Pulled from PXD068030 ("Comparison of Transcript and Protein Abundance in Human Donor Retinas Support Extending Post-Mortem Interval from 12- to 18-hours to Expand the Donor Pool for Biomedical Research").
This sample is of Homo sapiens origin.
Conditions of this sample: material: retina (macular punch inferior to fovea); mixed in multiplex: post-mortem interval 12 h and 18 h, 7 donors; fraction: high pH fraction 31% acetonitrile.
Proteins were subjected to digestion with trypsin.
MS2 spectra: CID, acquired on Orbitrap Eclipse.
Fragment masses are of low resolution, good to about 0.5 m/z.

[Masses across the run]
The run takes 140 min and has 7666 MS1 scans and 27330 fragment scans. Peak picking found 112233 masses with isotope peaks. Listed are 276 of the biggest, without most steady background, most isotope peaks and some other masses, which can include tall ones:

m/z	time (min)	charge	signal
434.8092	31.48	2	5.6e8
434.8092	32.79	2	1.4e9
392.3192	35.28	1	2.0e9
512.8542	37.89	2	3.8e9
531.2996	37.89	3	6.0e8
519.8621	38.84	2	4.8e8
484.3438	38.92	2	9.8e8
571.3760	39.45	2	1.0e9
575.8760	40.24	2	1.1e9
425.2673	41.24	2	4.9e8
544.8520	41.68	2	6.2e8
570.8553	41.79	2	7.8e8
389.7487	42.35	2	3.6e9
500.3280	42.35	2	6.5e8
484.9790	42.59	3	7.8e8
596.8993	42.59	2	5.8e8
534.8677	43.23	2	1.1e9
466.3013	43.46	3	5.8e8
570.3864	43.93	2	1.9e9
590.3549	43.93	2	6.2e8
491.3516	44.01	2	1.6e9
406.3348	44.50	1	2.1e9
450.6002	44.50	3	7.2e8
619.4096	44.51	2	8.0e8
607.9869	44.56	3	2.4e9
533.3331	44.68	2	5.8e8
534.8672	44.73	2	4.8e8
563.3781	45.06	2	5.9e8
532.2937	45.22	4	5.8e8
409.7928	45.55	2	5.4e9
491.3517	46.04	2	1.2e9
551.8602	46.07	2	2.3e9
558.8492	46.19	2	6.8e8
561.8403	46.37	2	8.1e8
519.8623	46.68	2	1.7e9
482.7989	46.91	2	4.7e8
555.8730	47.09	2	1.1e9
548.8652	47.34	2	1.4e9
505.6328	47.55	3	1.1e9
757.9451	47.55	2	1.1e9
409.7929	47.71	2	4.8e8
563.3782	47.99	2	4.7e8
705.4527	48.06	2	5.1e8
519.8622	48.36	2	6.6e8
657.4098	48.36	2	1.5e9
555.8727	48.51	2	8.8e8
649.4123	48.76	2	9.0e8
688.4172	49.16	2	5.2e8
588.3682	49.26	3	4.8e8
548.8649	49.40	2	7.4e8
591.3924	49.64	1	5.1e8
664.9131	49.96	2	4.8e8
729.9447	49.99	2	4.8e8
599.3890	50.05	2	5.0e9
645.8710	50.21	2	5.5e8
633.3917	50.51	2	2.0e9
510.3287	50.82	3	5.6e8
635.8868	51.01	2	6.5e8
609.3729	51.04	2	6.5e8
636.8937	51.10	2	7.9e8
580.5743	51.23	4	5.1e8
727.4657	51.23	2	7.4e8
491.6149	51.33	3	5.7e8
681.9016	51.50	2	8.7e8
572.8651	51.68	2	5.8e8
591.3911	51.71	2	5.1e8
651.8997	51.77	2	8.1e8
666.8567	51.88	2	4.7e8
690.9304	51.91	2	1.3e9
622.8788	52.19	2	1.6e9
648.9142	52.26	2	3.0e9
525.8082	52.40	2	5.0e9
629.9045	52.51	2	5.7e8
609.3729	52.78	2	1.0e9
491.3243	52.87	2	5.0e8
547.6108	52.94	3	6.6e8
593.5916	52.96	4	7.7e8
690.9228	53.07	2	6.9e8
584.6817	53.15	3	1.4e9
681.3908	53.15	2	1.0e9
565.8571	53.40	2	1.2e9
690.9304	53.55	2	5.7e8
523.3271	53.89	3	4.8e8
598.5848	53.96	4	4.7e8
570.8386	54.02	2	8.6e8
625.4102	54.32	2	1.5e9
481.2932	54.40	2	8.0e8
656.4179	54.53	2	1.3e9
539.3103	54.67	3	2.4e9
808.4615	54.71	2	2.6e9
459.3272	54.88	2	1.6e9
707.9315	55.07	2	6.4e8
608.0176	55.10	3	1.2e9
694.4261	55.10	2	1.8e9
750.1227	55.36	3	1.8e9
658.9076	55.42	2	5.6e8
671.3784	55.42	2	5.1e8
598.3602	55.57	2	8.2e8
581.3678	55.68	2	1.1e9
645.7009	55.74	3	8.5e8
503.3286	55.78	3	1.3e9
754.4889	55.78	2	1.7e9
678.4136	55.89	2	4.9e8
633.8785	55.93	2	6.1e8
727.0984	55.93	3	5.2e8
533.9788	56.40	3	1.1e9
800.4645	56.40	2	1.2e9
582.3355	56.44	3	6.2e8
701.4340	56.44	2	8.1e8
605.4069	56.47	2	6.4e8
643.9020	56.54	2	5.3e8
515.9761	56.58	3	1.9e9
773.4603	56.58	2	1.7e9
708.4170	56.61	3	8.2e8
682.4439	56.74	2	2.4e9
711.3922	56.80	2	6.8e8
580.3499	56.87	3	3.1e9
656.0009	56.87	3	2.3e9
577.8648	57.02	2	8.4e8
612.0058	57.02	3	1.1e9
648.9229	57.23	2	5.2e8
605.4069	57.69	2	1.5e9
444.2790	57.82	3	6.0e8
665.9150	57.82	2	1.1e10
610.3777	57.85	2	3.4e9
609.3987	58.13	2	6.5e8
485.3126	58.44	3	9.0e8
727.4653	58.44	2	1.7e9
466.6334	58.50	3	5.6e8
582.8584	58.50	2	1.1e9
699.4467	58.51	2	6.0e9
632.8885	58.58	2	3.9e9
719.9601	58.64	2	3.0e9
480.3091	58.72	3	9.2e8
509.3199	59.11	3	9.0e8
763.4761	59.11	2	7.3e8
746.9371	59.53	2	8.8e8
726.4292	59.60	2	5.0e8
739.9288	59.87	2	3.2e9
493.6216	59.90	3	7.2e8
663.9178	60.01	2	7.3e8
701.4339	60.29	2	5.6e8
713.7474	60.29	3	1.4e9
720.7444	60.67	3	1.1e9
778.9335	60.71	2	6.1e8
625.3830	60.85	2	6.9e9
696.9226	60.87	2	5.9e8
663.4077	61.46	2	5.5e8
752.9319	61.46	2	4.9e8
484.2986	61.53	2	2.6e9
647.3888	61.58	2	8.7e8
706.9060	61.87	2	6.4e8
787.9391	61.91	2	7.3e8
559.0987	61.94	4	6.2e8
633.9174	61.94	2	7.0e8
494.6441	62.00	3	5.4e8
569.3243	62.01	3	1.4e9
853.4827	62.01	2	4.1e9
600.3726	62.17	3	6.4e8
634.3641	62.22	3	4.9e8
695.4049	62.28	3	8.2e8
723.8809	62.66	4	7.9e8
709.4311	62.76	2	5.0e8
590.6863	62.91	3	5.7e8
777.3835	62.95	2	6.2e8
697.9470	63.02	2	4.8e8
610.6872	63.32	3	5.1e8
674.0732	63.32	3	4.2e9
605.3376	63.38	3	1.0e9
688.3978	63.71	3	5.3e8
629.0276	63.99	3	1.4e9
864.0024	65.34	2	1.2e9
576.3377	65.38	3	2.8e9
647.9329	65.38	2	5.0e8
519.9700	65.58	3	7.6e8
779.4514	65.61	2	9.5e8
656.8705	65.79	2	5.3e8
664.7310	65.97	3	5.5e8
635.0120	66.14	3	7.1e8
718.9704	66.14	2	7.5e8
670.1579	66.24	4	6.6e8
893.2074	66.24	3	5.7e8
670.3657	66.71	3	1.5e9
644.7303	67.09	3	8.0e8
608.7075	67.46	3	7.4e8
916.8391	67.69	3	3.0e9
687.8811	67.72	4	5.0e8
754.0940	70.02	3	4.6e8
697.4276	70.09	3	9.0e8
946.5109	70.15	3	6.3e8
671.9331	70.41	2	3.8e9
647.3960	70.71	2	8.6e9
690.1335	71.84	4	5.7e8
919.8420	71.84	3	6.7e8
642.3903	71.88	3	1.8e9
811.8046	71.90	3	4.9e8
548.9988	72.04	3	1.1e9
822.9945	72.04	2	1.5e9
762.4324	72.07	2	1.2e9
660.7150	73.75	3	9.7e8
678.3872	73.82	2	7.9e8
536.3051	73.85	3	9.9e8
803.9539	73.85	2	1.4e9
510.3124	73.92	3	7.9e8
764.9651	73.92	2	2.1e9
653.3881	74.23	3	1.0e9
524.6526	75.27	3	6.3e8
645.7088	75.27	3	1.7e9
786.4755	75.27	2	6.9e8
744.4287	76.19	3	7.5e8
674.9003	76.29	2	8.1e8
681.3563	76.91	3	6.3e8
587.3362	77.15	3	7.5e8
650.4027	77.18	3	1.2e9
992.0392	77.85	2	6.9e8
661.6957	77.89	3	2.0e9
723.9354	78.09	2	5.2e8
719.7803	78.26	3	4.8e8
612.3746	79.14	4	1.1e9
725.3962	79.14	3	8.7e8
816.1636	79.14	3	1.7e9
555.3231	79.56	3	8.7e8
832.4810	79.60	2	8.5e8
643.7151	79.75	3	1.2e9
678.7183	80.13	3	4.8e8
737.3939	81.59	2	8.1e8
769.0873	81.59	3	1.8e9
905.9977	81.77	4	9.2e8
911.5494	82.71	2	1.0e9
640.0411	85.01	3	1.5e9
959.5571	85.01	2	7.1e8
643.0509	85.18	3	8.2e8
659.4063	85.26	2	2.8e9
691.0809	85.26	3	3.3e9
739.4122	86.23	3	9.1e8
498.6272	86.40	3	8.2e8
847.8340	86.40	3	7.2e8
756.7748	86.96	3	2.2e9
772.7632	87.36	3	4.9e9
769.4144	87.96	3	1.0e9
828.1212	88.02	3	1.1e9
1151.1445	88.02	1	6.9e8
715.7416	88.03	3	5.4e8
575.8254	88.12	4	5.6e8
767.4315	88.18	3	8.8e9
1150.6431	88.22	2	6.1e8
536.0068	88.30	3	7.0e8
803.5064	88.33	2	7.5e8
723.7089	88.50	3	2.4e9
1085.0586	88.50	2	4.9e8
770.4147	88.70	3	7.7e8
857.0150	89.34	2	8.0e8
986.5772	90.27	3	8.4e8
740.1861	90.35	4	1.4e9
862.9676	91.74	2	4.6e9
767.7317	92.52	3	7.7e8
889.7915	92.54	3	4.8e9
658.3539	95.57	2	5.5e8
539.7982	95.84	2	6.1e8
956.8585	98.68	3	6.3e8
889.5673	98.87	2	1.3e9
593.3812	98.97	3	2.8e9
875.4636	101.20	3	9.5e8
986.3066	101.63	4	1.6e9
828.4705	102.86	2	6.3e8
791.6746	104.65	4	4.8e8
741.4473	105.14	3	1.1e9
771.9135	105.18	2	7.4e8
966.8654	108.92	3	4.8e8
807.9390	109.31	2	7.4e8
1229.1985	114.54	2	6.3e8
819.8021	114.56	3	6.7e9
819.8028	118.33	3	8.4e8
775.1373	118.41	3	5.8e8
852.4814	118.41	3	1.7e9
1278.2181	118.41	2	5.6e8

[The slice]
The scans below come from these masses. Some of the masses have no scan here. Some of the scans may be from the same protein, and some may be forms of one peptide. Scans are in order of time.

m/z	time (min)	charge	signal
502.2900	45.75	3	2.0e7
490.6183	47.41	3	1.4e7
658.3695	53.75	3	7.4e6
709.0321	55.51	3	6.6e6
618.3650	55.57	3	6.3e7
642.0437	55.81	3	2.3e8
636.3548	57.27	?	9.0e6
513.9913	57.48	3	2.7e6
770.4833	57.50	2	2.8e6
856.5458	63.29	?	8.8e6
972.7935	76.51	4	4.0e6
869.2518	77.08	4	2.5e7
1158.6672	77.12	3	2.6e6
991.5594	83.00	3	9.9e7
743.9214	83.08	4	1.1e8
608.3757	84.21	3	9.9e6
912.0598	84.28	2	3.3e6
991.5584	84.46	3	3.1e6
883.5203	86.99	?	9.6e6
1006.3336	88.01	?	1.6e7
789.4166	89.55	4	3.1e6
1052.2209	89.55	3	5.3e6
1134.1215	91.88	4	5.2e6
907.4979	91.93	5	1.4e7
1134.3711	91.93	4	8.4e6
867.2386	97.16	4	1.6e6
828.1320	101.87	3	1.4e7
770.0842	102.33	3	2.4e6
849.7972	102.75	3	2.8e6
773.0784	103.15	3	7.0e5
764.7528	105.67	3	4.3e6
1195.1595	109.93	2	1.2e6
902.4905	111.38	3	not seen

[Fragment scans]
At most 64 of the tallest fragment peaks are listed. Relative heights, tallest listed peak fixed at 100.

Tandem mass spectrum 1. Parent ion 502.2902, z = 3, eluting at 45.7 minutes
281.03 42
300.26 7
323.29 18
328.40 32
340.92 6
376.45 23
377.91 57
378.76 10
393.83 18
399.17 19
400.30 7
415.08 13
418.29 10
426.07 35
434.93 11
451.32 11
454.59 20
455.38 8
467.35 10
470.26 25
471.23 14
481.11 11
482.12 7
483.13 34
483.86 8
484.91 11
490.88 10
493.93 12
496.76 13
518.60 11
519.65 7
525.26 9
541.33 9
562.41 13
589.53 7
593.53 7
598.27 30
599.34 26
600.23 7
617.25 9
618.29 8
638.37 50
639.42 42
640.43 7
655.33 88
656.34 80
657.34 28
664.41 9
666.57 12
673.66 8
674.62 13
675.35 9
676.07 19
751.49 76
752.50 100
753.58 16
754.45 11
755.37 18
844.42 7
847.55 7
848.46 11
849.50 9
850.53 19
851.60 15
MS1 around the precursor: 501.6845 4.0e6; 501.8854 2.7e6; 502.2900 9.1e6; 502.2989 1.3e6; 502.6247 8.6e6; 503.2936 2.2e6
Assignments: {"y3": 399.17, "y4": 470.26, "y5": 541.33, "y6": 598.27, "y7": 655.33, "y7++": 328.40, "y8++": 377.91, "y10++": 490.88, "b2": 525.26, "b3": 638.37, "b4": 751.49, "b5": 850.53, "b7++": 483.13, "b8++": 518.60, "y3 iso1": 400.30}
Leading candidate: [+304.2071]-YGLLVGGAASHR (99%)
From: Nicotinate-nucleotide pyrophosphorylase [carboxylating] (QPRT, Q15274)

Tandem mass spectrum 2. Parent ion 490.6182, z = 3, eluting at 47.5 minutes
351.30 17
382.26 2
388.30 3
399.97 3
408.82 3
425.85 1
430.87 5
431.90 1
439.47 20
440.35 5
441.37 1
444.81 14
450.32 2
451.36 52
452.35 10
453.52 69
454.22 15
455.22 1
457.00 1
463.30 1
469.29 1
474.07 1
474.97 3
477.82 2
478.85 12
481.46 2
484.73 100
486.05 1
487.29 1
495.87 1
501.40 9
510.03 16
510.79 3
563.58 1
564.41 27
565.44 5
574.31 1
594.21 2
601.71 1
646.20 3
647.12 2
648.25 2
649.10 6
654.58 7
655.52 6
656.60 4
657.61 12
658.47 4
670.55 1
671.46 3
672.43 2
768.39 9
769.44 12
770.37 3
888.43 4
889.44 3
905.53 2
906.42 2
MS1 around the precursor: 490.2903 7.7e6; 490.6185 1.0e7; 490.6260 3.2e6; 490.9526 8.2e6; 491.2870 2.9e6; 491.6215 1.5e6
Assignments: {"y1": 451.36, "y2": 564.41, "y3++": 351.30, "y5++": 453.52, "b4": 769.44, "b5++": 454.22, "b6-H2O++": 501.40, "b5-H2O++ or y5-NH3++": 444.81, "parent-H2O+++": 484.73, "y1 iso1": 452.35, "b4 iso1": 770.37}
Leading candidate: [+304.2071]-MEGFHIK[+304.2071] (80%)
From: Xin actin-binding repeat-containing protein 2 (XIRP2, A4UGR9), if the peptide is right

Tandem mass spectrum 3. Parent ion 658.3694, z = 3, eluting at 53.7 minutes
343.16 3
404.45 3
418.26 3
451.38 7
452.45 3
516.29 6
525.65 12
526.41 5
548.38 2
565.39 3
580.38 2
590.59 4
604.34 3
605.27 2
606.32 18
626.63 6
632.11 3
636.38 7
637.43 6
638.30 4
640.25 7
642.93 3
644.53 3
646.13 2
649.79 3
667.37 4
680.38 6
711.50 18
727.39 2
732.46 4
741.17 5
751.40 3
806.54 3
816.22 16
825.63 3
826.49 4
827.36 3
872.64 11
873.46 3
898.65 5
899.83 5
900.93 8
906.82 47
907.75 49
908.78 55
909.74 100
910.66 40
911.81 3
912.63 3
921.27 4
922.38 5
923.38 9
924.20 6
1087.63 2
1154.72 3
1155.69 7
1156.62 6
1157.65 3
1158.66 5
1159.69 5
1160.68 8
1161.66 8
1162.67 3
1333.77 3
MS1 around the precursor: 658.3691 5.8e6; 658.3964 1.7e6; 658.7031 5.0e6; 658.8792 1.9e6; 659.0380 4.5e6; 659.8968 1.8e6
Assignments: {"y3": 343.16, "y6++": 525.65, "y9": 1333.77, "y9++": 667.37, "y11++": 806.54, "b3": 640.25, "b6": 923.38, "b9++": 816.22, "b6 iso1": 924.20}
Leading candidate: [+304.2071]-GMFPGEQFK[+304.2071]PAR (90%)
From: 1-acyl-sn-glycerol-3-phosphate acyltransferase gamma (AGPAT3, Q9NRZ7)

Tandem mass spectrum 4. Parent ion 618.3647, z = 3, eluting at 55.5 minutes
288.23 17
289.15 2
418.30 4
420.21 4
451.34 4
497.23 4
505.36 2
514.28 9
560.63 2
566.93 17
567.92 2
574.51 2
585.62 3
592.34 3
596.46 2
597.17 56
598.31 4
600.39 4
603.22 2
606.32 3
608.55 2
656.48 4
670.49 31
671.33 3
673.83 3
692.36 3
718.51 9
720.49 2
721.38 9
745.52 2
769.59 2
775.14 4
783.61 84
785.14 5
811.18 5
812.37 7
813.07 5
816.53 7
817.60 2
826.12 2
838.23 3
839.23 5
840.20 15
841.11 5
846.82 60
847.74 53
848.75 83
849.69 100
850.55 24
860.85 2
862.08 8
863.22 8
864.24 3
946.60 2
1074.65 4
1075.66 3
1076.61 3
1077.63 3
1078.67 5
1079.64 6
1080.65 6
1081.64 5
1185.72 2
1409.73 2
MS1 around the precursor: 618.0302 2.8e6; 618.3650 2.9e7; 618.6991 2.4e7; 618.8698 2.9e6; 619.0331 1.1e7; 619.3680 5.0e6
Assignments: {"y2": 288.23, "y4": 514.28, "y5": 946.60, "y6++": 566.93, "y9++": 718.51, "b1": 418.30, "b2": 505.36, "b3": 592.34, "b4": 721.38, "b6++": 670.49, "b8++": 783.61, "b9++": 840.20, "y4-NH3": 497.23}
Leading candidate: [+304.2071]-LSSEWK[+304.2071]PEIR (99%)
From: Neural cell adhesion molecule 1 (NCAM1, P13591)

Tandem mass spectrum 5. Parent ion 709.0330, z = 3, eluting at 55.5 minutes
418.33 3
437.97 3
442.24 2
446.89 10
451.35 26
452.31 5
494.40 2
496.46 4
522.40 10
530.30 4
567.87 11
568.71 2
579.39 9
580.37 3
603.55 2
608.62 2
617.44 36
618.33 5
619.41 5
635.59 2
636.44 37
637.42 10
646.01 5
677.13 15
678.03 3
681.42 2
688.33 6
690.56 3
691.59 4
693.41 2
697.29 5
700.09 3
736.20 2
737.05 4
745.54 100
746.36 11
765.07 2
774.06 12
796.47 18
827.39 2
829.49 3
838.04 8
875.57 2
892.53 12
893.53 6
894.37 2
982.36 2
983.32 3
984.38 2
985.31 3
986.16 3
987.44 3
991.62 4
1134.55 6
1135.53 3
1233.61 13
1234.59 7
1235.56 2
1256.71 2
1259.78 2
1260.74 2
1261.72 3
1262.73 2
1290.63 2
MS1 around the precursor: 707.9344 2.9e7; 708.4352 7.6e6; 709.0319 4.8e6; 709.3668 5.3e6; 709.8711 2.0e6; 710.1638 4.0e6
Assignments: {"y1": 451.35, "y2": 579.39, "y3": 636.44, "y5++": 418.33, "y6": 892.53, "y6++": 446.89, "y7": 991.62, "y7++": 496.46, "b4": 827.39, "b5": 987.44, "b6": 1134.55, "b6++": 567.87, "b7": 1233.61, "b7++": 617.44, "b8": 1290.63, "b8++": 646.01, "b10++": 745.54, "b11++": 774.06, "b12++": 838.04, "y6-NH3": 875.57, "y1 iso1": 452.31, "y2 iso1": 580.37, "y3 iso1": 637.42, "y6 iso1": 893.53, "b6 iso1": 1135.53, "b7 iso1": 1234.59}
Leading candidate: [+304.2071]-TFC[+57.0215]NC[+57.0215]FVGQAGQK[+304.2071] (99%)
From: Phospholipase A-2-activating protein (PLAA, Q9Y263)

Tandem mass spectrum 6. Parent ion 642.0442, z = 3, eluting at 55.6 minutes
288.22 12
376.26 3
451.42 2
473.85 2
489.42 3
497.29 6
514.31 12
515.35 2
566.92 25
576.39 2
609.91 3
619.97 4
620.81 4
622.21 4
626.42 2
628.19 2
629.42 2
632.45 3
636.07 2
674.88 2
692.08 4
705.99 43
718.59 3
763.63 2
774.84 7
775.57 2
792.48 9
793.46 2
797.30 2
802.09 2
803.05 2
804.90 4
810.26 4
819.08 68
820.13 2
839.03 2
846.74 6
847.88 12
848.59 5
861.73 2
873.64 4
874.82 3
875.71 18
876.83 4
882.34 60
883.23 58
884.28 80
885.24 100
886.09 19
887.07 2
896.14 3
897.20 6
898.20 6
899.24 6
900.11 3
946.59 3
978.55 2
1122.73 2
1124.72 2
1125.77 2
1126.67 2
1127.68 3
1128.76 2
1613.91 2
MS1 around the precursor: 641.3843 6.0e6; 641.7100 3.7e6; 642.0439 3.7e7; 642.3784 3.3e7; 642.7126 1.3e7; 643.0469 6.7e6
Compared with scan 4, the neutral mass is about 71.04 Da heavier. Shared peaks include that scan's y2, y4, y5, y6++ and y9++. Moved by the same mass, divided by the ion's charge: scan 4's b1 to 489.42 (b2 here), b2 to 576.39 (b3 here), b4 to 792.48 (b5 here), b6++ to 705.99 (b7++ here), b8++ to 819.08 (b9++ here).
Assignments: {"y2": 288.22, "y4": 514.31, "y5": 946.59, "y6++": 566.92, "y9++": 718.59, "y10++": 774.84, "b1": 376.26, "b2": 489.42, "b3": 576.39, "b5": 792.48, "b6": 978.55, "b7++": 705.99, "b9++": 819.08, "b10++": 875.71, "y4-NH3": 497.29, "y4 iso1": 515.35, "b5 iso1": 793.46}
Leading candidate: [+304.2071]-ALSSEWK[+304.2071]PEIR (99%)
From: Neural cell adhesion molecule 1 (NCAM1, P13591)

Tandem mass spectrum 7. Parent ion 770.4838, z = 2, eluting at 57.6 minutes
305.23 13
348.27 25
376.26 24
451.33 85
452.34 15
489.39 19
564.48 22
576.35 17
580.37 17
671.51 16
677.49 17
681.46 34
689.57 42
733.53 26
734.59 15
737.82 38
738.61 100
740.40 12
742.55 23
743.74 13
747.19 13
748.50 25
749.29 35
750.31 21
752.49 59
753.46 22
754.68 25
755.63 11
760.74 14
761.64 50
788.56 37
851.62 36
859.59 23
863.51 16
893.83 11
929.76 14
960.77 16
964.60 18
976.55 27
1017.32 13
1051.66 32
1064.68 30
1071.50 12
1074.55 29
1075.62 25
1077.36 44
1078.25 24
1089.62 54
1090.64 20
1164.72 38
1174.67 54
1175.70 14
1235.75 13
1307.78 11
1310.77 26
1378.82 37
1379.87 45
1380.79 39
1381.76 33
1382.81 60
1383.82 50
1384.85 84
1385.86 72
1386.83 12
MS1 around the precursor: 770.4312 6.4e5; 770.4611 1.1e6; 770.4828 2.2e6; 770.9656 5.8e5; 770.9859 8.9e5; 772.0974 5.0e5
Assignments: {"y1": 451.33, "y2": 580.37, "y3": 681.46, "y4": 752.49, "y5": 851.62, "y6": 964.60, "y7": 1051.66, "y8": 1164.72, "b1": 376.26, "b2": 489.39, "b3": 576.35, "b4": 689.57, "b5": 788.56, "b6": 859.59, "b7": 960.77, "b8": 1089.62, "b4-H2O": 671.51, "a1": 348.27, "parent-H2O++": 761.64, "y1 iso1": 452.34, "y4 iso1": 753.46, "b8 iso1": 1090.64}
Leading candidate: [+304.2071]-AISLVATEK[+304.2071] (99%)
From: ATP-dependent RNA helicase DDX1 (DDX1, Q92499)

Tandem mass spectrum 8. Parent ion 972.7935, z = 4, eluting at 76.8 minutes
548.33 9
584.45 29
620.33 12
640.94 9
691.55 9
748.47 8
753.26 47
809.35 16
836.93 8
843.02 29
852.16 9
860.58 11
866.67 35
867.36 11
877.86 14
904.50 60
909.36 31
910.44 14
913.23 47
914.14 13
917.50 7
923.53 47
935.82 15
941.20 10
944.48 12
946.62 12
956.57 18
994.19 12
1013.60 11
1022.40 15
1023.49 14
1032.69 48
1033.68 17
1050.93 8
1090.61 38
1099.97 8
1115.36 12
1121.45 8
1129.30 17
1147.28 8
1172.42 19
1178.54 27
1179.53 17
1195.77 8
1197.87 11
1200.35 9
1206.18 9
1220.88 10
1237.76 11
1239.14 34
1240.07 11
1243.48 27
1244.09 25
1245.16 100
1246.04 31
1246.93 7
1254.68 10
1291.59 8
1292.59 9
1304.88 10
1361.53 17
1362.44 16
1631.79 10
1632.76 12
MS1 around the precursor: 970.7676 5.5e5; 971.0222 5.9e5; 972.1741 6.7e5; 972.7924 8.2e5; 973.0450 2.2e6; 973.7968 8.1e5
Assignments: {"y7": 852.16, "y8": 909.36, "y9": 1022.40, "y10": 1121.45, "y11": 1178.54, "y12": 1291.59, "y16": 1631.79, "y17++": 1032.69, "y19++": 1147.28, "y20++": 1197.87, "y22++": 1304.88, "y23++": 1361.53, "b3": 620.33, "b5++": 584.45, "b6++": 640.94, "b7++": 691.55, "b11++": 913.23, "b12++": 1129.30, "b14+++": 809.35, "b15+++": 843.02, "b16+++": 866.67, "b17+++": 904.50, "b18+++": 923.53, "b20+++": 994.19, "b26+++": 1195.77, "b27+++": 1239.14, "y21-H2O++": 1245.16, "y8 iso1": 910.44, "y11 iso1": 1179.53, "y16 iso1": 1632.76}
Leading candidate: [+304.2071]-TVDK[+304.2071]DITLTNDK[+304.2071]PATAIGVIGNFTDAER (99%)
From: Kinesin-1 heavy chain (KIF5B, P33176)

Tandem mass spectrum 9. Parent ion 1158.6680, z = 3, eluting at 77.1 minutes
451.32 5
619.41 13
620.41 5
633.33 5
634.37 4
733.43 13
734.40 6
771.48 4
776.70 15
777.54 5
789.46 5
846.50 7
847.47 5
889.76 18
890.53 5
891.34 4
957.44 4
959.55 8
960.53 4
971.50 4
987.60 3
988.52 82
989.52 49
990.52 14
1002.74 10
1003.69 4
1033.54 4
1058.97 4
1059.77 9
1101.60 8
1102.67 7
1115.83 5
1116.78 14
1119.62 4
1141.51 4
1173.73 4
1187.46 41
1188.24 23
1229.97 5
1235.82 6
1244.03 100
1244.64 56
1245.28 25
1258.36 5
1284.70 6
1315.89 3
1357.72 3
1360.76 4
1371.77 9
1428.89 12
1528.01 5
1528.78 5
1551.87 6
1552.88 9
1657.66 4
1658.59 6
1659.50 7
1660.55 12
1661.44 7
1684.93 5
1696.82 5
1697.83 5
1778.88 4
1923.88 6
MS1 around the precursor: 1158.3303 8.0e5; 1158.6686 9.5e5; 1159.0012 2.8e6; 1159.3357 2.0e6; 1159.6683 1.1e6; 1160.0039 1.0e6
Assignments: {"y1": 451.32, "y3": 619.41, "y7": 988.52, "y11": 1357.72, "y14": 1696.82, "y18++": 1258.36, "y23++": 1528.01, "b3": 634.37, "b5": 846.50, "b6": 959.55, "b7": 1119.62, "b8": 1551.87, "b8++": 776.70, "b10++": 889.76, "b12++": 1002.74, "b16++": 1187.46, "b17++": 1244.03, "y7-NH3": 971.50, "y4 or b4": 733.43, "y20++ or b20++": 1371.77, "y3 iso1": 620.41, "b6 iso1": 960.53, "y7 iso1": 989.52, "y14 iso1": 1697.83}
Leading candidate: [+304.2071]-DTIVLLC[+57.0215]K[+304.2071]PEPELNAAIPSANPAK[+304.2071] (99%)
From: Programmed cell death 6-interacting protein (PDCD6IP, Q8WUM4)

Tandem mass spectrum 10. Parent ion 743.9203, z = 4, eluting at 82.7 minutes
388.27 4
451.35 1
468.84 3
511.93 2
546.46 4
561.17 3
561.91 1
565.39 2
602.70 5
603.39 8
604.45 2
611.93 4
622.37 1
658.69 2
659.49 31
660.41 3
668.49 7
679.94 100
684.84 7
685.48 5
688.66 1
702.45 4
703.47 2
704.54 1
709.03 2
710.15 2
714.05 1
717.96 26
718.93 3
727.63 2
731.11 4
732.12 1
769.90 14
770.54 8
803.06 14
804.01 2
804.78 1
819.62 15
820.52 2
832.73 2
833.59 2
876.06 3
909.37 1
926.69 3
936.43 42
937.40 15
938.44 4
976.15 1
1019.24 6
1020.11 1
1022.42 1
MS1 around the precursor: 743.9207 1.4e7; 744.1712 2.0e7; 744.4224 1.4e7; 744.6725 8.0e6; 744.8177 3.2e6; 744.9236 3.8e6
Assignments: {"y8": 936.43, "y8++": 468.84, "y11++": 769.90, "y12++": 819.62, "y13++": 876.06, "y14++": 926.69, "b11++": 717.96, "b13++": 803.06, "b14++": 1019.24, "y8 iso1": 937.40}
Leading candidate: [+304.2071]-EASMEGIVTIVGLK[+304.2071]PETTYAVR (90%)
From: Neural cell adhesion molecule 1 (NCAM1, P13591)

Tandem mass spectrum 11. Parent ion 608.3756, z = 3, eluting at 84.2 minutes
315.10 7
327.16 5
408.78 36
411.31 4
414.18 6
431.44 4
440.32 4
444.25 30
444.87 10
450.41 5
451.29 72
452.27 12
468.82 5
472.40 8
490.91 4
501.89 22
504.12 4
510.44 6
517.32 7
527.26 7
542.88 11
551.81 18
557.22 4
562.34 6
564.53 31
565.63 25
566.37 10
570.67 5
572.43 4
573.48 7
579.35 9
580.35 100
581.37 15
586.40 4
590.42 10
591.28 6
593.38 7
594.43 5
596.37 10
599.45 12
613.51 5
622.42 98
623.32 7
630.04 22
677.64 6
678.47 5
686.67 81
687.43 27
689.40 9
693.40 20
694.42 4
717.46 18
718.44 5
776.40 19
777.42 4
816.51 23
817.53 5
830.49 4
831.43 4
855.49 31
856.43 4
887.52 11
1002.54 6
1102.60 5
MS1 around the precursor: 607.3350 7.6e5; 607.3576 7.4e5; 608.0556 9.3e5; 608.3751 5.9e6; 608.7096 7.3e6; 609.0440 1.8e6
Assignments: {"y1": 451.29, "y2": 580.35, "y3": 693.40, "y4++": 411.31, "y5++": 468.82, "b2": 517.32, "b4": 717.46, "b5": 816.51, "b5++": 408.78, "b6": 887.52, "b6++": 444.25, "b7": 1002.54, "b7++": 501.89, "b9++": 622.42, "b10++": 686.67, "y2-H2O": 562.34, "b3-H2O": 586.40, "y1 iso1": 452.27, "y2 iso1": 581.37, "b4 iso1": 718.44, "b5 iso1": 817.53}
Leading candidate: [+304.2071]-LVSIVADQLEK[+304.2071] (99%)
From: UDP-N-acetylglucosamine--peptide N-acetylglucosaminyltransferase 110 kDa subunit (OGT, O15294)

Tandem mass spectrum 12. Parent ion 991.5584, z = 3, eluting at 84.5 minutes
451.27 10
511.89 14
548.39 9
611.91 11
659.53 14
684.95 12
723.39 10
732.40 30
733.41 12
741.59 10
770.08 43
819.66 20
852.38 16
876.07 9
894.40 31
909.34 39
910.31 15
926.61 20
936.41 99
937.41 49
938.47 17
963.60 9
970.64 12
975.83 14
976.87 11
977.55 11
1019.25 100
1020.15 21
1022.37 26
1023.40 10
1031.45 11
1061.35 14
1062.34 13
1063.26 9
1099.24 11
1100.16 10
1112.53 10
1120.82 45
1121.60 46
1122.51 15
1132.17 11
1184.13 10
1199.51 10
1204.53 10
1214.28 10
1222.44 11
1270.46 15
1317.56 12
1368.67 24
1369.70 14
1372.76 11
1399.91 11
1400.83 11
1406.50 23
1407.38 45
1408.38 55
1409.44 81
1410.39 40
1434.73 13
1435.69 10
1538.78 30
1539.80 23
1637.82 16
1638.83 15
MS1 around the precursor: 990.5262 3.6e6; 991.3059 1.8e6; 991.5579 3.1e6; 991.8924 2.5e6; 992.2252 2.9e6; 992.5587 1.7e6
Same neutral mass as scan 10, in a different charge state, but 2 min later. The peaks in common include that scan's b14++, y8, y11++, y12++, y13++ and y14++.
Assignments: {"y8": 936.41, "y9": 1368.67, "y9++": 684.95, "y10++": 741.59, "y11": 1538.78, "y11++": 770.08, "y12": 1637.82, "y12++": 819.66, "y13++": 876.07, "y14++": 926.61, "y17++": 1061.35, "y21++": 1270.46, "b4": 723.39, "b5": 852.38, "b6": 909.34, "b7": 1022.37, "b8": 1121.60, "b9": 1222.44, "b11": 1434.73, "b14++": 1019.25, "b16++": 1132.17, "b21++": 1399.91, "b9-H2O": 1204.53, "b10-H2O": 1317.56, "b6 iso1": 910.31, "y8 iso1": 937.41, "b7 iso1": 1023.40, "b8 iso1": 1122.51, "y9 iso1": 1369.70, "b11 iso1": 1435.69, "y11 iso1": 1539.80, "y12 iso1": 1638.83}
Leading candidate: [+304.2071]-EASMEGIVTIVGLK[+304.2071]PETTYAVR (99%)
From: Neural cell adhesion molecule 1 (NCAM1, P13591)

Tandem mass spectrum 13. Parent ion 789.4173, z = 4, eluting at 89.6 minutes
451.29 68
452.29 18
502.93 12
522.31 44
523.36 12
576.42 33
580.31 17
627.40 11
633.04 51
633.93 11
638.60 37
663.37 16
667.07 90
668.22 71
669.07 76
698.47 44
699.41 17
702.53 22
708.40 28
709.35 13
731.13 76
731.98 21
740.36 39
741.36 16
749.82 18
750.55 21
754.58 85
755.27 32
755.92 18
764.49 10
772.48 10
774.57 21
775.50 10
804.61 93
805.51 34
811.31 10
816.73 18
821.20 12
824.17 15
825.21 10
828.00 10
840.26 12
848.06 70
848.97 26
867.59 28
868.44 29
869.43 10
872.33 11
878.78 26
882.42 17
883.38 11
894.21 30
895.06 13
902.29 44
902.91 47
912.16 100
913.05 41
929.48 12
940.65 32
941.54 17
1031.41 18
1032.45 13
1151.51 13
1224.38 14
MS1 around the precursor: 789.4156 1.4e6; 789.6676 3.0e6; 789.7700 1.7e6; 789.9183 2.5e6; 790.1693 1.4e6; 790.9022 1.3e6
Assignments: {"y1": 451.29, "y2": 522.31, "y3": 708.40, "y9++": 638.60, "y10++": 667.07, "y11++": 702.53, "y12++": 731.13, "y13++": 774.57, "y14++": 824.17, "b12++": 804.61, "b13++": 848.06, "b15++": 912.16, "b16++": 940.65, "b14-H2O++": 867.59, "b15-H2O++": 902.91, "y1 iso1": 452.29, "y2 iso1": 523.36}
Leading candidate: [+304.2071]-EDC[+57.0215]PGLNYAALVSGAGPSQAALWAK[+304.2071] (90%)
From: Nicotinate-nucleotide pyrophosphorylase [carboxylating] (QPRT, Q15274)

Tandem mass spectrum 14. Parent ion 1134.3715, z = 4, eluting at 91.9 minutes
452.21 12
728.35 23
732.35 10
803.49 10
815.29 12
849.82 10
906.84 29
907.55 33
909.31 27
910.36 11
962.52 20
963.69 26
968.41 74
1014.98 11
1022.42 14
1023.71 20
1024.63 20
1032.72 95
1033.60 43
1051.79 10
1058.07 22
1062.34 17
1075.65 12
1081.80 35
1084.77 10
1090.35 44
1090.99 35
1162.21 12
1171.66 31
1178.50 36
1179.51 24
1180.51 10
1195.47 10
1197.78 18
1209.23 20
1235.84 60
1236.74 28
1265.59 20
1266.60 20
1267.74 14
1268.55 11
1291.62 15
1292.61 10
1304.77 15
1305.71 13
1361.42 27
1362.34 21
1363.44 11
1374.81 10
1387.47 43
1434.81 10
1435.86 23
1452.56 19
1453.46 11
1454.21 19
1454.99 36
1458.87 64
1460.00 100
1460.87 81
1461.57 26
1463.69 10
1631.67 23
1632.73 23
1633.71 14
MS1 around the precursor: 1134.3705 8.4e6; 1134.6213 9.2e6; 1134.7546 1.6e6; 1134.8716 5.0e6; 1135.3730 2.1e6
Assignments: {"y8": 909.31, "y9": 1022.42, "y11": 1178.50, "y12": 1291.62, "y14": 1463.69, "y16": 1631.67, "y17++": 1032.72, "y18++": 1090.35, "y20++": 1197.78, "y22++": 1304.77, "y23++": 1361.42, "y28+++": 1195.47, "b4": 732.35, "b5": 803.49, "b9": 1265.59, "b10++": 849.82, "b12++": 963.69, "b17++": 1235.84, "b18+++": 968.41, "b21+++": 1058.07, "b22+++": 1081.80, "b25+++": 1171.66, "b26+++": 1209.23, "b31+++": 1387.47, "y8 iso1": 910.36, "y11 iso1": 1179.51, "b9 iso1": 1266.60, "y12 iso1": 1292.61, "y16 iso1": 1632.73}
Leading candidate: [+304.2071]-ANLEAFTVDK[+304.2071]DITLTNDK[+304.2071]PATAIGVIGNFTDAER picked at isotope +1 (90%)
From: Kinesin-1 heavy chain (KIF5B, P33176)

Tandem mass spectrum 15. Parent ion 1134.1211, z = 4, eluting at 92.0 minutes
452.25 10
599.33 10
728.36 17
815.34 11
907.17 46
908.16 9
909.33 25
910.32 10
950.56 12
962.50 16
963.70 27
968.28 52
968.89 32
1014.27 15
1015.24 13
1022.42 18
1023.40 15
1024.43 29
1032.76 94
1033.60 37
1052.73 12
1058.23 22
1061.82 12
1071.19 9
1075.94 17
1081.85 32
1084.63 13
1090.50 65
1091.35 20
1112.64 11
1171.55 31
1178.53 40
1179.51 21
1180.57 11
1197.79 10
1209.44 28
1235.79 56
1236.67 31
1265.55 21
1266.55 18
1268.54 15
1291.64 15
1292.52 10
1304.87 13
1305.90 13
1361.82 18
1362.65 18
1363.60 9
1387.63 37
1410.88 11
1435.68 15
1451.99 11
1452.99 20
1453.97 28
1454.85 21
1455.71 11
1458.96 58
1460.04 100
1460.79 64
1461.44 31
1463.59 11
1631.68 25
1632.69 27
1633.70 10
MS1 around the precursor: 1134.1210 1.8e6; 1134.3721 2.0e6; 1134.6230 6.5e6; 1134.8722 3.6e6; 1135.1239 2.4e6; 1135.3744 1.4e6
Against scan 8, the neutral mass is about 645.31 Da heavier. Recurring here: scan 8's y8, y9, y11, y12, y16, y17++, y20++ and y22++. Shifted by that mass, divided by the ion's charge: scan 8's b3 to 1265.55 (b9 here), b5++ to 907.17 (b11++ here), b6++ to 963.70 (b12++ here), b7++ to 1014.27 (b13++ here), b11++ to 1235.79 (b17++ here).
Assignments: {"y8": 909.33, "y9": 1022.42, "y11": 1178.53, "y12": 1291.64, "y13": 1362.65, "y14": 1463.59, "y16": 1631.68, "y17++": 1032.76, "y20++": 1197.79, "y22++": 1304.87, "b6": 950.56, "b9": 1265.55, "b11++": 907.17, "b12++": 963.70, "b13++": 1014.27, "b17++": 1235.79, "b18++": 1451.99, "b18+++": 968.28, "b22+++": 1081.85, "b25+++": 1171.55, "b33+++": 1453.97, "y18++ or y25+++": 1090.50, "y8 iso1": 910.32, "y9 iso1": 1023.40, "y11 iso1": 1179.51, "b9 iso1": 1266.55, "y12 iso1": 1292.52, "y13 iso1": 1363.60, "y16 iso1": 1632.69}
Leading candidate: [+304.2071]-ANLEAFTVDK[+304.2071]DITLTNDK[+304.2071]PATAIGVIGNFTDAER (99%)
From: Kinesin-1 heavy chain (KIF5B, P33176)

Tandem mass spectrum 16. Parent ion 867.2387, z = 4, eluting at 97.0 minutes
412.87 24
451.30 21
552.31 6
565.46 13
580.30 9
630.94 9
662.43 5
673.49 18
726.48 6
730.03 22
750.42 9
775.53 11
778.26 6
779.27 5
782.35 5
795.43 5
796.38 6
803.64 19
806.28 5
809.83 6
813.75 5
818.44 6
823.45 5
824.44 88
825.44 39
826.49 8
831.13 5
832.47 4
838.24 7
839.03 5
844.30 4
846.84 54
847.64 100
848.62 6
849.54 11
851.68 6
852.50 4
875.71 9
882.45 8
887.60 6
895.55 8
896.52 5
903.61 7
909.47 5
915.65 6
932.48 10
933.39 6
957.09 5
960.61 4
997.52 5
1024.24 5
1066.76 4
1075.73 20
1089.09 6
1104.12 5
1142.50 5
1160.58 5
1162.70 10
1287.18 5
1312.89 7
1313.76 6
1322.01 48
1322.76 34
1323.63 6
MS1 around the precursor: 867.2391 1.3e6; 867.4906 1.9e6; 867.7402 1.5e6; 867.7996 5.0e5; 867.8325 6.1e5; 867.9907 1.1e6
Assignments: {"y1": 451.30, "y2": 580.30, "y4": 824.44, "y4++": 412.87, "y12++": 887.60, "b5": 818.44, "b9++": 630.94, "b10++": 846.84, "b13++": 1024.24, "b18++": 1322.01, "y4 iso1": 825.44}
Leading candidate: [+304.2071]-VLSVDESIIK[+304.2071]PEQEFFTAPFEK[+304.2071] (90%)
From: Anoctamin-6 (ANO6, Q4KMQ2)

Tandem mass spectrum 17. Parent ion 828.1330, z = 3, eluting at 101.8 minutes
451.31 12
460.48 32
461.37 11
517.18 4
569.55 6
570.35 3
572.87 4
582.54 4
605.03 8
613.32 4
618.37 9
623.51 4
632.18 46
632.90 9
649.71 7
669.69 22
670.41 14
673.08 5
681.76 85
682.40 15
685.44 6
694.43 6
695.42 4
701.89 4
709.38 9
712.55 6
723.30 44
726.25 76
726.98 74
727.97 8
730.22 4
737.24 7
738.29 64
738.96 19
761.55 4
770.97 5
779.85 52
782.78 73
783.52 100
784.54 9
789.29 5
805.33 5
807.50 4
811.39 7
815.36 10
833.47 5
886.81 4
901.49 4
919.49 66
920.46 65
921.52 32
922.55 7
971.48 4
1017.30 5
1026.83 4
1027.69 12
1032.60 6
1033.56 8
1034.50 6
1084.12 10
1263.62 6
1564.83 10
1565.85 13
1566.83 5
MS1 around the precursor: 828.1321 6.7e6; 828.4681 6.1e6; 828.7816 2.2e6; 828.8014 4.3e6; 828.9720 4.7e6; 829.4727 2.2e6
Assignments: {"y1": 451.31, "y3": 694.43, "y6": 1032.60, "b8++": 605.03, "b9++": 669.69, "b10++": 726.25, "y4-NH3": 805.33, "y5++ or b5++": 460.48, "y11++ or b11++": 782.78, "y5 or b5": 919.49}
Leading candidate: [+304.2071]-TIDWVAFAEIIPQN[+0.9840]QK[+304.2071] (35%) / [+304.2071]-TIDWVAFAEIIPQNQ[+0.9840]K[+304.2071] (10%)
The site of the modification is ambiguous.
From: ATP synthase peripheral stalk subunit d, mitochondrial (ATP5PD, O75947), if the peptide is right

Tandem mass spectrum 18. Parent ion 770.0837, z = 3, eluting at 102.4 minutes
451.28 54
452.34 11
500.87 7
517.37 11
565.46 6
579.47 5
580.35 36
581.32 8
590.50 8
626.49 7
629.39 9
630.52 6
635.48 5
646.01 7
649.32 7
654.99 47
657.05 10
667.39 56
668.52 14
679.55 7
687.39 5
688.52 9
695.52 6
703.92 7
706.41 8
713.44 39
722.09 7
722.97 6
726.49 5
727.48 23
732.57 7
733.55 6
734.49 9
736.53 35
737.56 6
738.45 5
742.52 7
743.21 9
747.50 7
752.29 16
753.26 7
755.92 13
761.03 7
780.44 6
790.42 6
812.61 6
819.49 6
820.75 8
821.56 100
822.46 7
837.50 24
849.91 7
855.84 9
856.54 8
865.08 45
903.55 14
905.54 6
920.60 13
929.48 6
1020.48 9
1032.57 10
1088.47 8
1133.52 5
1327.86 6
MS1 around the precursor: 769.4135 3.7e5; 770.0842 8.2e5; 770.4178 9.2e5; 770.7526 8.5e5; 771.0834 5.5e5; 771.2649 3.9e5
Assignments: {"y1": 451.28, "y2": 580.35, "y3": 667.39, "y4": 780.44, "y5": 837.50, "y6++": 500.87, "y7++": 565.46, "b2": 517.37, "b4": 790.42, "b5": 903.55, "b6": 1032.57, "b7++": 590.50, "b8++": 654.99, "b9++": 736.53, "b11++": 821.56, "b12++": 865.08, "b13++": 929.48, "y3-H2O": 649.32, "y5-H2O": 819.49, "b9-H2O++": 727.48, "b10-H2O++": 755.92, "b12-H2O++": 855.84, "b13-H2O++": 920.60, "y1 iso1": 452.34, "y3 iso1": 668.52}
Leading candidate: [+304.2071]-IVSWLEM[+15.9949]EYGLSEK[+304.2071] (99%)
From: Peptidyl-prolyl cis-trans isomerase FKBP5 (FKBP5, Q13451)

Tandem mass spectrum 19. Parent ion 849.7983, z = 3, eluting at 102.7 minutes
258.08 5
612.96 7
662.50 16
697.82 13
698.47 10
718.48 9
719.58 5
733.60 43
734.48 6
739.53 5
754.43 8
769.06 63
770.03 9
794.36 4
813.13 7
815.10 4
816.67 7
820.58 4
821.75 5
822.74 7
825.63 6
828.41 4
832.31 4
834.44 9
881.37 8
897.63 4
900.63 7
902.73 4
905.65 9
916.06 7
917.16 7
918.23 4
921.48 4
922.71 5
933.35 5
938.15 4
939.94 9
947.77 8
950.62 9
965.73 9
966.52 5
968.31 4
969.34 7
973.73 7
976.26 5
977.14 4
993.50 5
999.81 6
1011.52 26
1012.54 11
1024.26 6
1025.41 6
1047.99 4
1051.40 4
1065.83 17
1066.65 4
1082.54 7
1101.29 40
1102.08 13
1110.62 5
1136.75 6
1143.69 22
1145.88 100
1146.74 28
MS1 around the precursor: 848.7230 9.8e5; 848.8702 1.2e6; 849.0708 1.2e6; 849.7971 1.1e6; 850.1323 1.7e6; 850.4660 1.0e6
Assignments: {"y3": 258.08, "y12": 1011.52, "y13": 1082.54, "b12++": 733.60, "b13++": 769.06, "b17++": 938.15, "b18++": 973.73, "b19++": 1024.26, "b22++": 1145.88, "b20-H2O++": 1065.83, "b21-H2O++": 1101.29, "b10++ or y16++": 662.50, "y12 iso1": 1012.54}
Leading candidate: [+304.2071]-AFLADPSAFVAAAPVAAATTAAPAA (60%)
From: Large ribosomal subunit protein uL10 (RPLP0, P05388), if the peptide is right

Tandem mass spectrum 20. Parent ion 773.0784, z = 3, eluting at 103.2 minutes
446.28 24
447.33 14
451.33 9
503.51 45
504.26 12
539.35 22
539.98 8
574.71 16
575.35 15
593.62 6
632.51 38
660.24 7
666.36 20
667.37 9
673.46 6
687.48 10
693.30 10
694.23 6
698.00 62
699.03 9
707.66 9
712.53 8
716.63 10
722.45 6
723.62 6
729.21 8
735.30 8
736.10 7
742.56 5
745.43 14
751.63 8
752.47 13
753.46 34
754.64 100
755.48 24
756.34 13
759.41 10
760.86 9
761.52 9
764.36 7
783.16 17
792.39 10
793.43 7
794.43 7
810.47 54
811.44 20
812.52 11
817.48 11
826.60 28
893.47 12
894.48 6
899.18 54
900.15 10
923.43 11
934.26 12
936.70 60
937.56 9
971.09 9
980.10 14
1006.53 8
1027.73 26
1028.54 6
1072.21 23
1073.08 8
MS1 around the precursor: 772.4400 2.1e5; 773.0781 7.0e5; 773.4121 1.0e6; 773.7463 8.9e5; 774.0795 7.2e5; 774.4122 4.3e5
Assignments: {"y4": 446.28, "y5": 503.51, "y6": 666.36, "y7": 753.46, "y8": 810.47, "y9": 923.43, "b5": 794.43, "b6": 893.47, "b10++": 632.51, "b11++": 698.00, "b12++": 754.64, "b13++": 783.16, "b14++": 826.60, "b16++": 936.70, "b17++": 980.10, "b19++": 1072.21, "b15-H2O++": 899.18, "b18-H2O++": 1027.73, "y6 iso1": 667.37, "y8 iso1": 811.44, "b6 iso1": 894.48}
Leading candidate: [+304.2071]-FEGGVVIAADMLGSYGSLAR (99%)
From: Proteasome subunit beta type-4 (PSMB4, P28070)

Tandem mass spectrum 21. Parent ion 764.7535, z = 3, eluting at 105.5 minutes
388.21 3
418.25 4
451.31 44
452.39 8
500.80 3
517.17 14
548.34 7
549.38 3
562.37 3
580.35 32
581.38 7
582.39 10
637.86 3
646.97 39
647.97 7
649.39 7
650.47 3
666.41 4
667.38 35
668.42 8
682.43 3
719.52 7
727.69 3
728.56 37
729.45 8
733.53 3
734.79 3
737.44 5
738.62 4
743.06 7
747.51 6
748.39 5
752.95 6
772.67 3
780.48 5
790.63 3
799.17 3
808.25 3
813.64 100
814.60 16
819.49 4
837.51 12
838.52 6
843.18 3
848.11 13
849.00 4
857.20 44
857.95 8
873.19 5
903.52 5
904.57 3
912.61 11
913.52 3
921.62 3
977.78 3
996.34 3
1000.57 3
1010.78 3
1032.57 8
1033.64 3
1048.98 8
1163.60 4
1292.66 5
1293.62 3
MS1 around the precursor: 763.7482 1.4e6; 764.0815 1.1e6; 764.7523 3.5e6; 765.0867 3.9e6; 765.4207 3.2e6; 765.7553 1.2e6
Compared with scan 18, this peptide measures about 15.99 Da lighter. Recurring here: that scan's b5, b6, y1, y2, y3, y4, y5 and y6++. Moved by the same mass, divided by the ion's charge: scan 18's b7++ to 582.39, b8++ to 646.97, b9++ to 728.56, b11++ to 813.64, b12++ to 857.20.
Assignments: {"y1": 451.31, "y2": 580.35, "y3": 667.38, "y4": 780.48, "y5": 837.51, "y6": 1000.57, "y6++": 500.80, "b1": 418.25, "b5": 903.52, "b6": 1032.57, "b7": 1163.60, "b7++": 582.39, "b8": 1292.66, "b8++": 646.97, "b9++": 728.56, "b11++": 813.64, "b12++": 857.20, "y2-H2O": 562.37, "y3-H2O": 649.39, "y5-H2O": 819.49, "b12-H2O++": 848.11, "b13-H2O++": 912.61, "b2 or b6++": 517.17, "y1 iso1": 452.39, "y2 iso1": 581.38, "y3-H2O iso1": 650.47, "y3 iso1": 668.42, "y5 iso1": 838.52, "b5 iso1": 904.57, "b6 iso1": 1033.64, "b8 iso1": 1293.62}
Leading candidate: [+304.2071]-IVSWLEMEYGLSEK[+304.2071] (99%)
From: Peptidyl-prolyl cis-trans isomerase FKBP5 (FKBP5, Q13451)

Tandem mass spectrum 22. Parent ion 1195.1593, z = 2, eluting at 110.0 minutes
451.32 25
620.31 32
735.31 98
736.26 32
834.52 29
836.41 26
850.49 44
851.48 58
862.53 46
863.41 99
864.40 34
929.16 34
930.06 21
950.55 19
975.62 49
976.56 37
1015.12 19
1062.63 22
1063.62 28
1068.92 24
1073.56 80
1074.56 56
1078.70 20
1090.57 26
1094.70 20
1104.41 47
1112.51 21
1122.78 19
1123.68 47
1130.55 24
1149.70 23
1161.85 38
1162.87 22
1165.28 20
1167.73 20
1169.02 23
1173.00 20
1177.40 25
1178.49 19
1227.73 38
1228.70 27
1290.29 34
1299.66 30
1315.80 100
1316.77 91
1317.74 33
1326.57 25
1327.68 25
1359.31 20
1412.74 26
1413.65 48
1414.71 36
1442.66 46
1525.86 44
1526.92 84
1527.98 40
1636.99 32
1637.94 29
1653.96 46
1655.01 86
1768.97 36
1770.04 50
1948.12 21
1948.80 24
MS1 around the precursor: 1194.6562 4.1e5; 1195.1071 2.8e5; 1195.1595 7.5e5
Assignments: none
Leading candidate: unknown

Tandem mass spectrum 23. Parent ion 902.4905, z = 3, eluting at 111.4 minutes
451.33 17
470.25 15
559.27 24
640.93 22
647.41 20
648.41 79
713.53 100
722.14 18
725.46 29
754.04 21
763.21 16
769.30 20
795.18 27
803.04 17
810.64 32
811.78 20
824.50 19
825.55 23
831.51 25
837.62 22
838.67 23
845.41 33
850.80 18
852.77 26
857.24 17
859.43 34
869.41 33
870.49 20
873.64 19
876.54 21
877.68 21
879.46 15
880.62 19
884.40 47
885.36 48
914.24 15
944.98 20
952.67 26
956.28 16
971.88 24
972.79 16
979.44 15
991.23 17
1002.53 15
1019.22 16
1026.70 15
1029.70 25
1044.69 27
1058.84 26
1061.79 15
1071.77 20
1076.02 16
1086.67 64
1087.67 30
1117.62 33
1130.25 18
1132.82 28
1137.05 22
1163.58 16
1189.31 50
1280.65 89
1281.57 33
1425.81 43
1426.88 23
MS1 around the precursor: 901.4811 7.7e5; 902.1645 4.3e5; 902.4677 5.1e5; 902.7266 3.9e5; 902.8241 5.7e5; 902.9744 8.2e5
Assignments: {"y7": 725.46, "y8": 824.50, "y10": 1086.67, "y13": 1425.81, "y13++": 713.53, "y14++": 795.18, "y15++": 859.43, "y18++": 1029.70, "b3": 648.41, "b5": 873.64, "b7": 1117.62, "b8": 1280.65, "b10++": 754.04, "b11++": 810.64, "b14++": 991.23, "b16++": 1076.02, "b17++": 1132.82, "b18++": 1189.31, "y10 iso1": 1087.67, "b8 iso1": 1281.57, "y13 iso1": 1426.88}
Leading candidate: [+304.2071]-VMIPQDEYPEIN[+0.9840]FVGLLIGPR (85%)
From: Splicing factor 1 (SF1, Q15637)

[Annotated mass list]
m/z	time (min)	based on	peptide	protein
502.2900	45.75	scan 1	[+304.2071]-YGLLVGGAASHR	QPRT
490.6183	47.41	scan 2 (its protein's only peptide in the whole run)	[+304.2071]-MEGFHIK[+304.2071] (uncertain)	XIRP2, if the peptide is right (rests on one peptide)
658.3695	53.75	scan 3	[+304.2071]-GMFPGEQFK[+304.2071]PAR	AGPAT3
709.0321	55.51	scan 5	[+304.2071]-TFC[+57.0215]NC[+57.0215]FVGQAGQK[+304.2071]	PLAA
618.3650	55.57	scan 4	[+304.2071]-LSSEWK[+304.2071]PEIR	NCAM1
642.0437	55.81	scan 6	[+304.2071]-ALSSEWK[+304.2071]PEIR	NCAM1
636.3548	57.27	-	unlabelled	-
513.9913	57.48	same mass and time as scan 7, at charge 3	[+304.2071]-AISLVATEK[+304.2071]	DDX1
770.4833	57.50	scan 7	[+304.2071]-AISLVATEK[+304.2071]	DDX1
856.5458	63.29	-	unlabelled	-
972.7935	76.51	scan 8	[+304.2071]-TVDK[+304.2071]DITLTNDK[+304.2071]PATAIGVIGNFTDAER	KIF5B
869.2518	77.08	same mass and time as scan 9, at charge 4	[+304.2071]-DTIVLLC[+57.0215]K[+304.2071]PEPELNAAIPSANPAK[+304.2071]	PDCD6IP
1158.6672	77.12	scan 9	[+304.2071]-DTIVLLC[+57.0215]K[+304.2071]PEPELNAAIPSANPAK[+304.2071]	PDCD6IP
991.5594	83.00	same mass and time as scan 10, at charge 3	[+304.2071]-EASMEGIVTIVGLK[+304.2071]PETTYAVR	NCAM1
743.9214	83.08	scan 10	[+304.2071]-EASMEGIVTIVGLK[+304.2071]PETTYAVR	NCAM1
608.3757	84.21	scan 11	[+304.2071]-LVSIVADQLEK[+304.2071]	OGT
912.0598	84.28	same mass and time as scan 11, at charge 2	[+304.2071]-LVSIVADQLEK[+304.2071]	OGT
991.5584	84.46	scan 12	[+304.2071]-EASMEGIVTIVGLK[+304.2071]PETTYAVR	NCAM1
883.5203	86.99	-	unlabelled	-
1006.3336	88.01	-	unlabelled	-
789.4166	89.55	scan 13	[+304.2071]-EDC[+57.0215]PGLNYAALVSGAGPSQAALWAK[+304.2071]	QPRT
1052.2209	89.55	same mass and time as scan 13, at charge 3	[+304.2071]-EDC[+57.0215]PGLNYAALVSGAGPSQAALWAK[+304.2071]	QPRT
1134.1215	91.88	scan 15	[+304.2071]-ANLEAFTVDK[+304.2071]DITLTNDK[+304.2071]PATAIGVIGNFTDAER	KIF5B
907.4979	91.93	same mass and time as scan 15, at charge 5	[+304.2071]-ANLEAFTVDK[+304.2071]DITLTNDK[+304.2071]PATAIGVIGNFTDAER	KIF5B
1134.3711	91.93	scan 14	[+304.2071]-ANLEAFTVDK[+304.2071]DITLTNDK[+304.2071]PATAIGVIGNFTDAER picked at isotope +1	KIF5B
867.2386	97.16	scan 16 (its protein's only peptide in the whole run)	[+304.2071]-VLSVDESIIK[+304.2071]PEQEFFTAPFEK[+304.2071]	ANO6 (rests on one peptide)
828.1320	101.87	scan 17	[+304.2071]-TIDWVAFAEIIPQN[+0.9840]QK[+304.2071] (only a guess)	ATP5PD, if the peptide is right
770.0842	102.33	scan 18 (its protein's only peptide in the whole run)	[+304.2071]-IVSWLEM[+15.9949]EYGLSEK[+304.2071]	FKBP5 (rests on one peptide)
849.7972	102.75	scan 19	[+304.2071]-AFLADPSAFVAAAPVAAATTAAPAA (uncertain)	RPLP0, if the peptide is right
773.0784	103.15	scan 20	[+304.2071]-FEGGVVIAADMLGSYGSLAR	PSMB4
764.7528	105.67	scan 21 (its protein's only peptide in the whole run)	[+304.2071]-IVSWLEMEYGLSEK[+304.2071]	FKBP5 (rests on one peptide)
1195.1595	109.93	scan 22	unlabelled	-
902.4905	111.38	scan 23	[+304.2071]-VMIPQDEYPEIN[+0.9840]FVGLLIGPR	SF1

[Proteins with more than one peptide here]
- Scans 1 and 13: 2 peptides of Nicotinate-nucleotide pyrophosphorylase [carboxylating] (QPRT, Q15274). These scans cover residues 25-49 and 150-161 of its 297 residues.
- Scans 4, 6, 10 and 12: 3 peptides of Neural cell adhesion molecule 1 (NCAM1, P13591). These scans cover residues 564-585 and 651-661 of its 858 residues.
- Scans 8, 14 and 15: 2 peptides of Kinesin-1 heavy chain (KIF5B, P33176). These scans cover residues 385-418 of its 963 residues.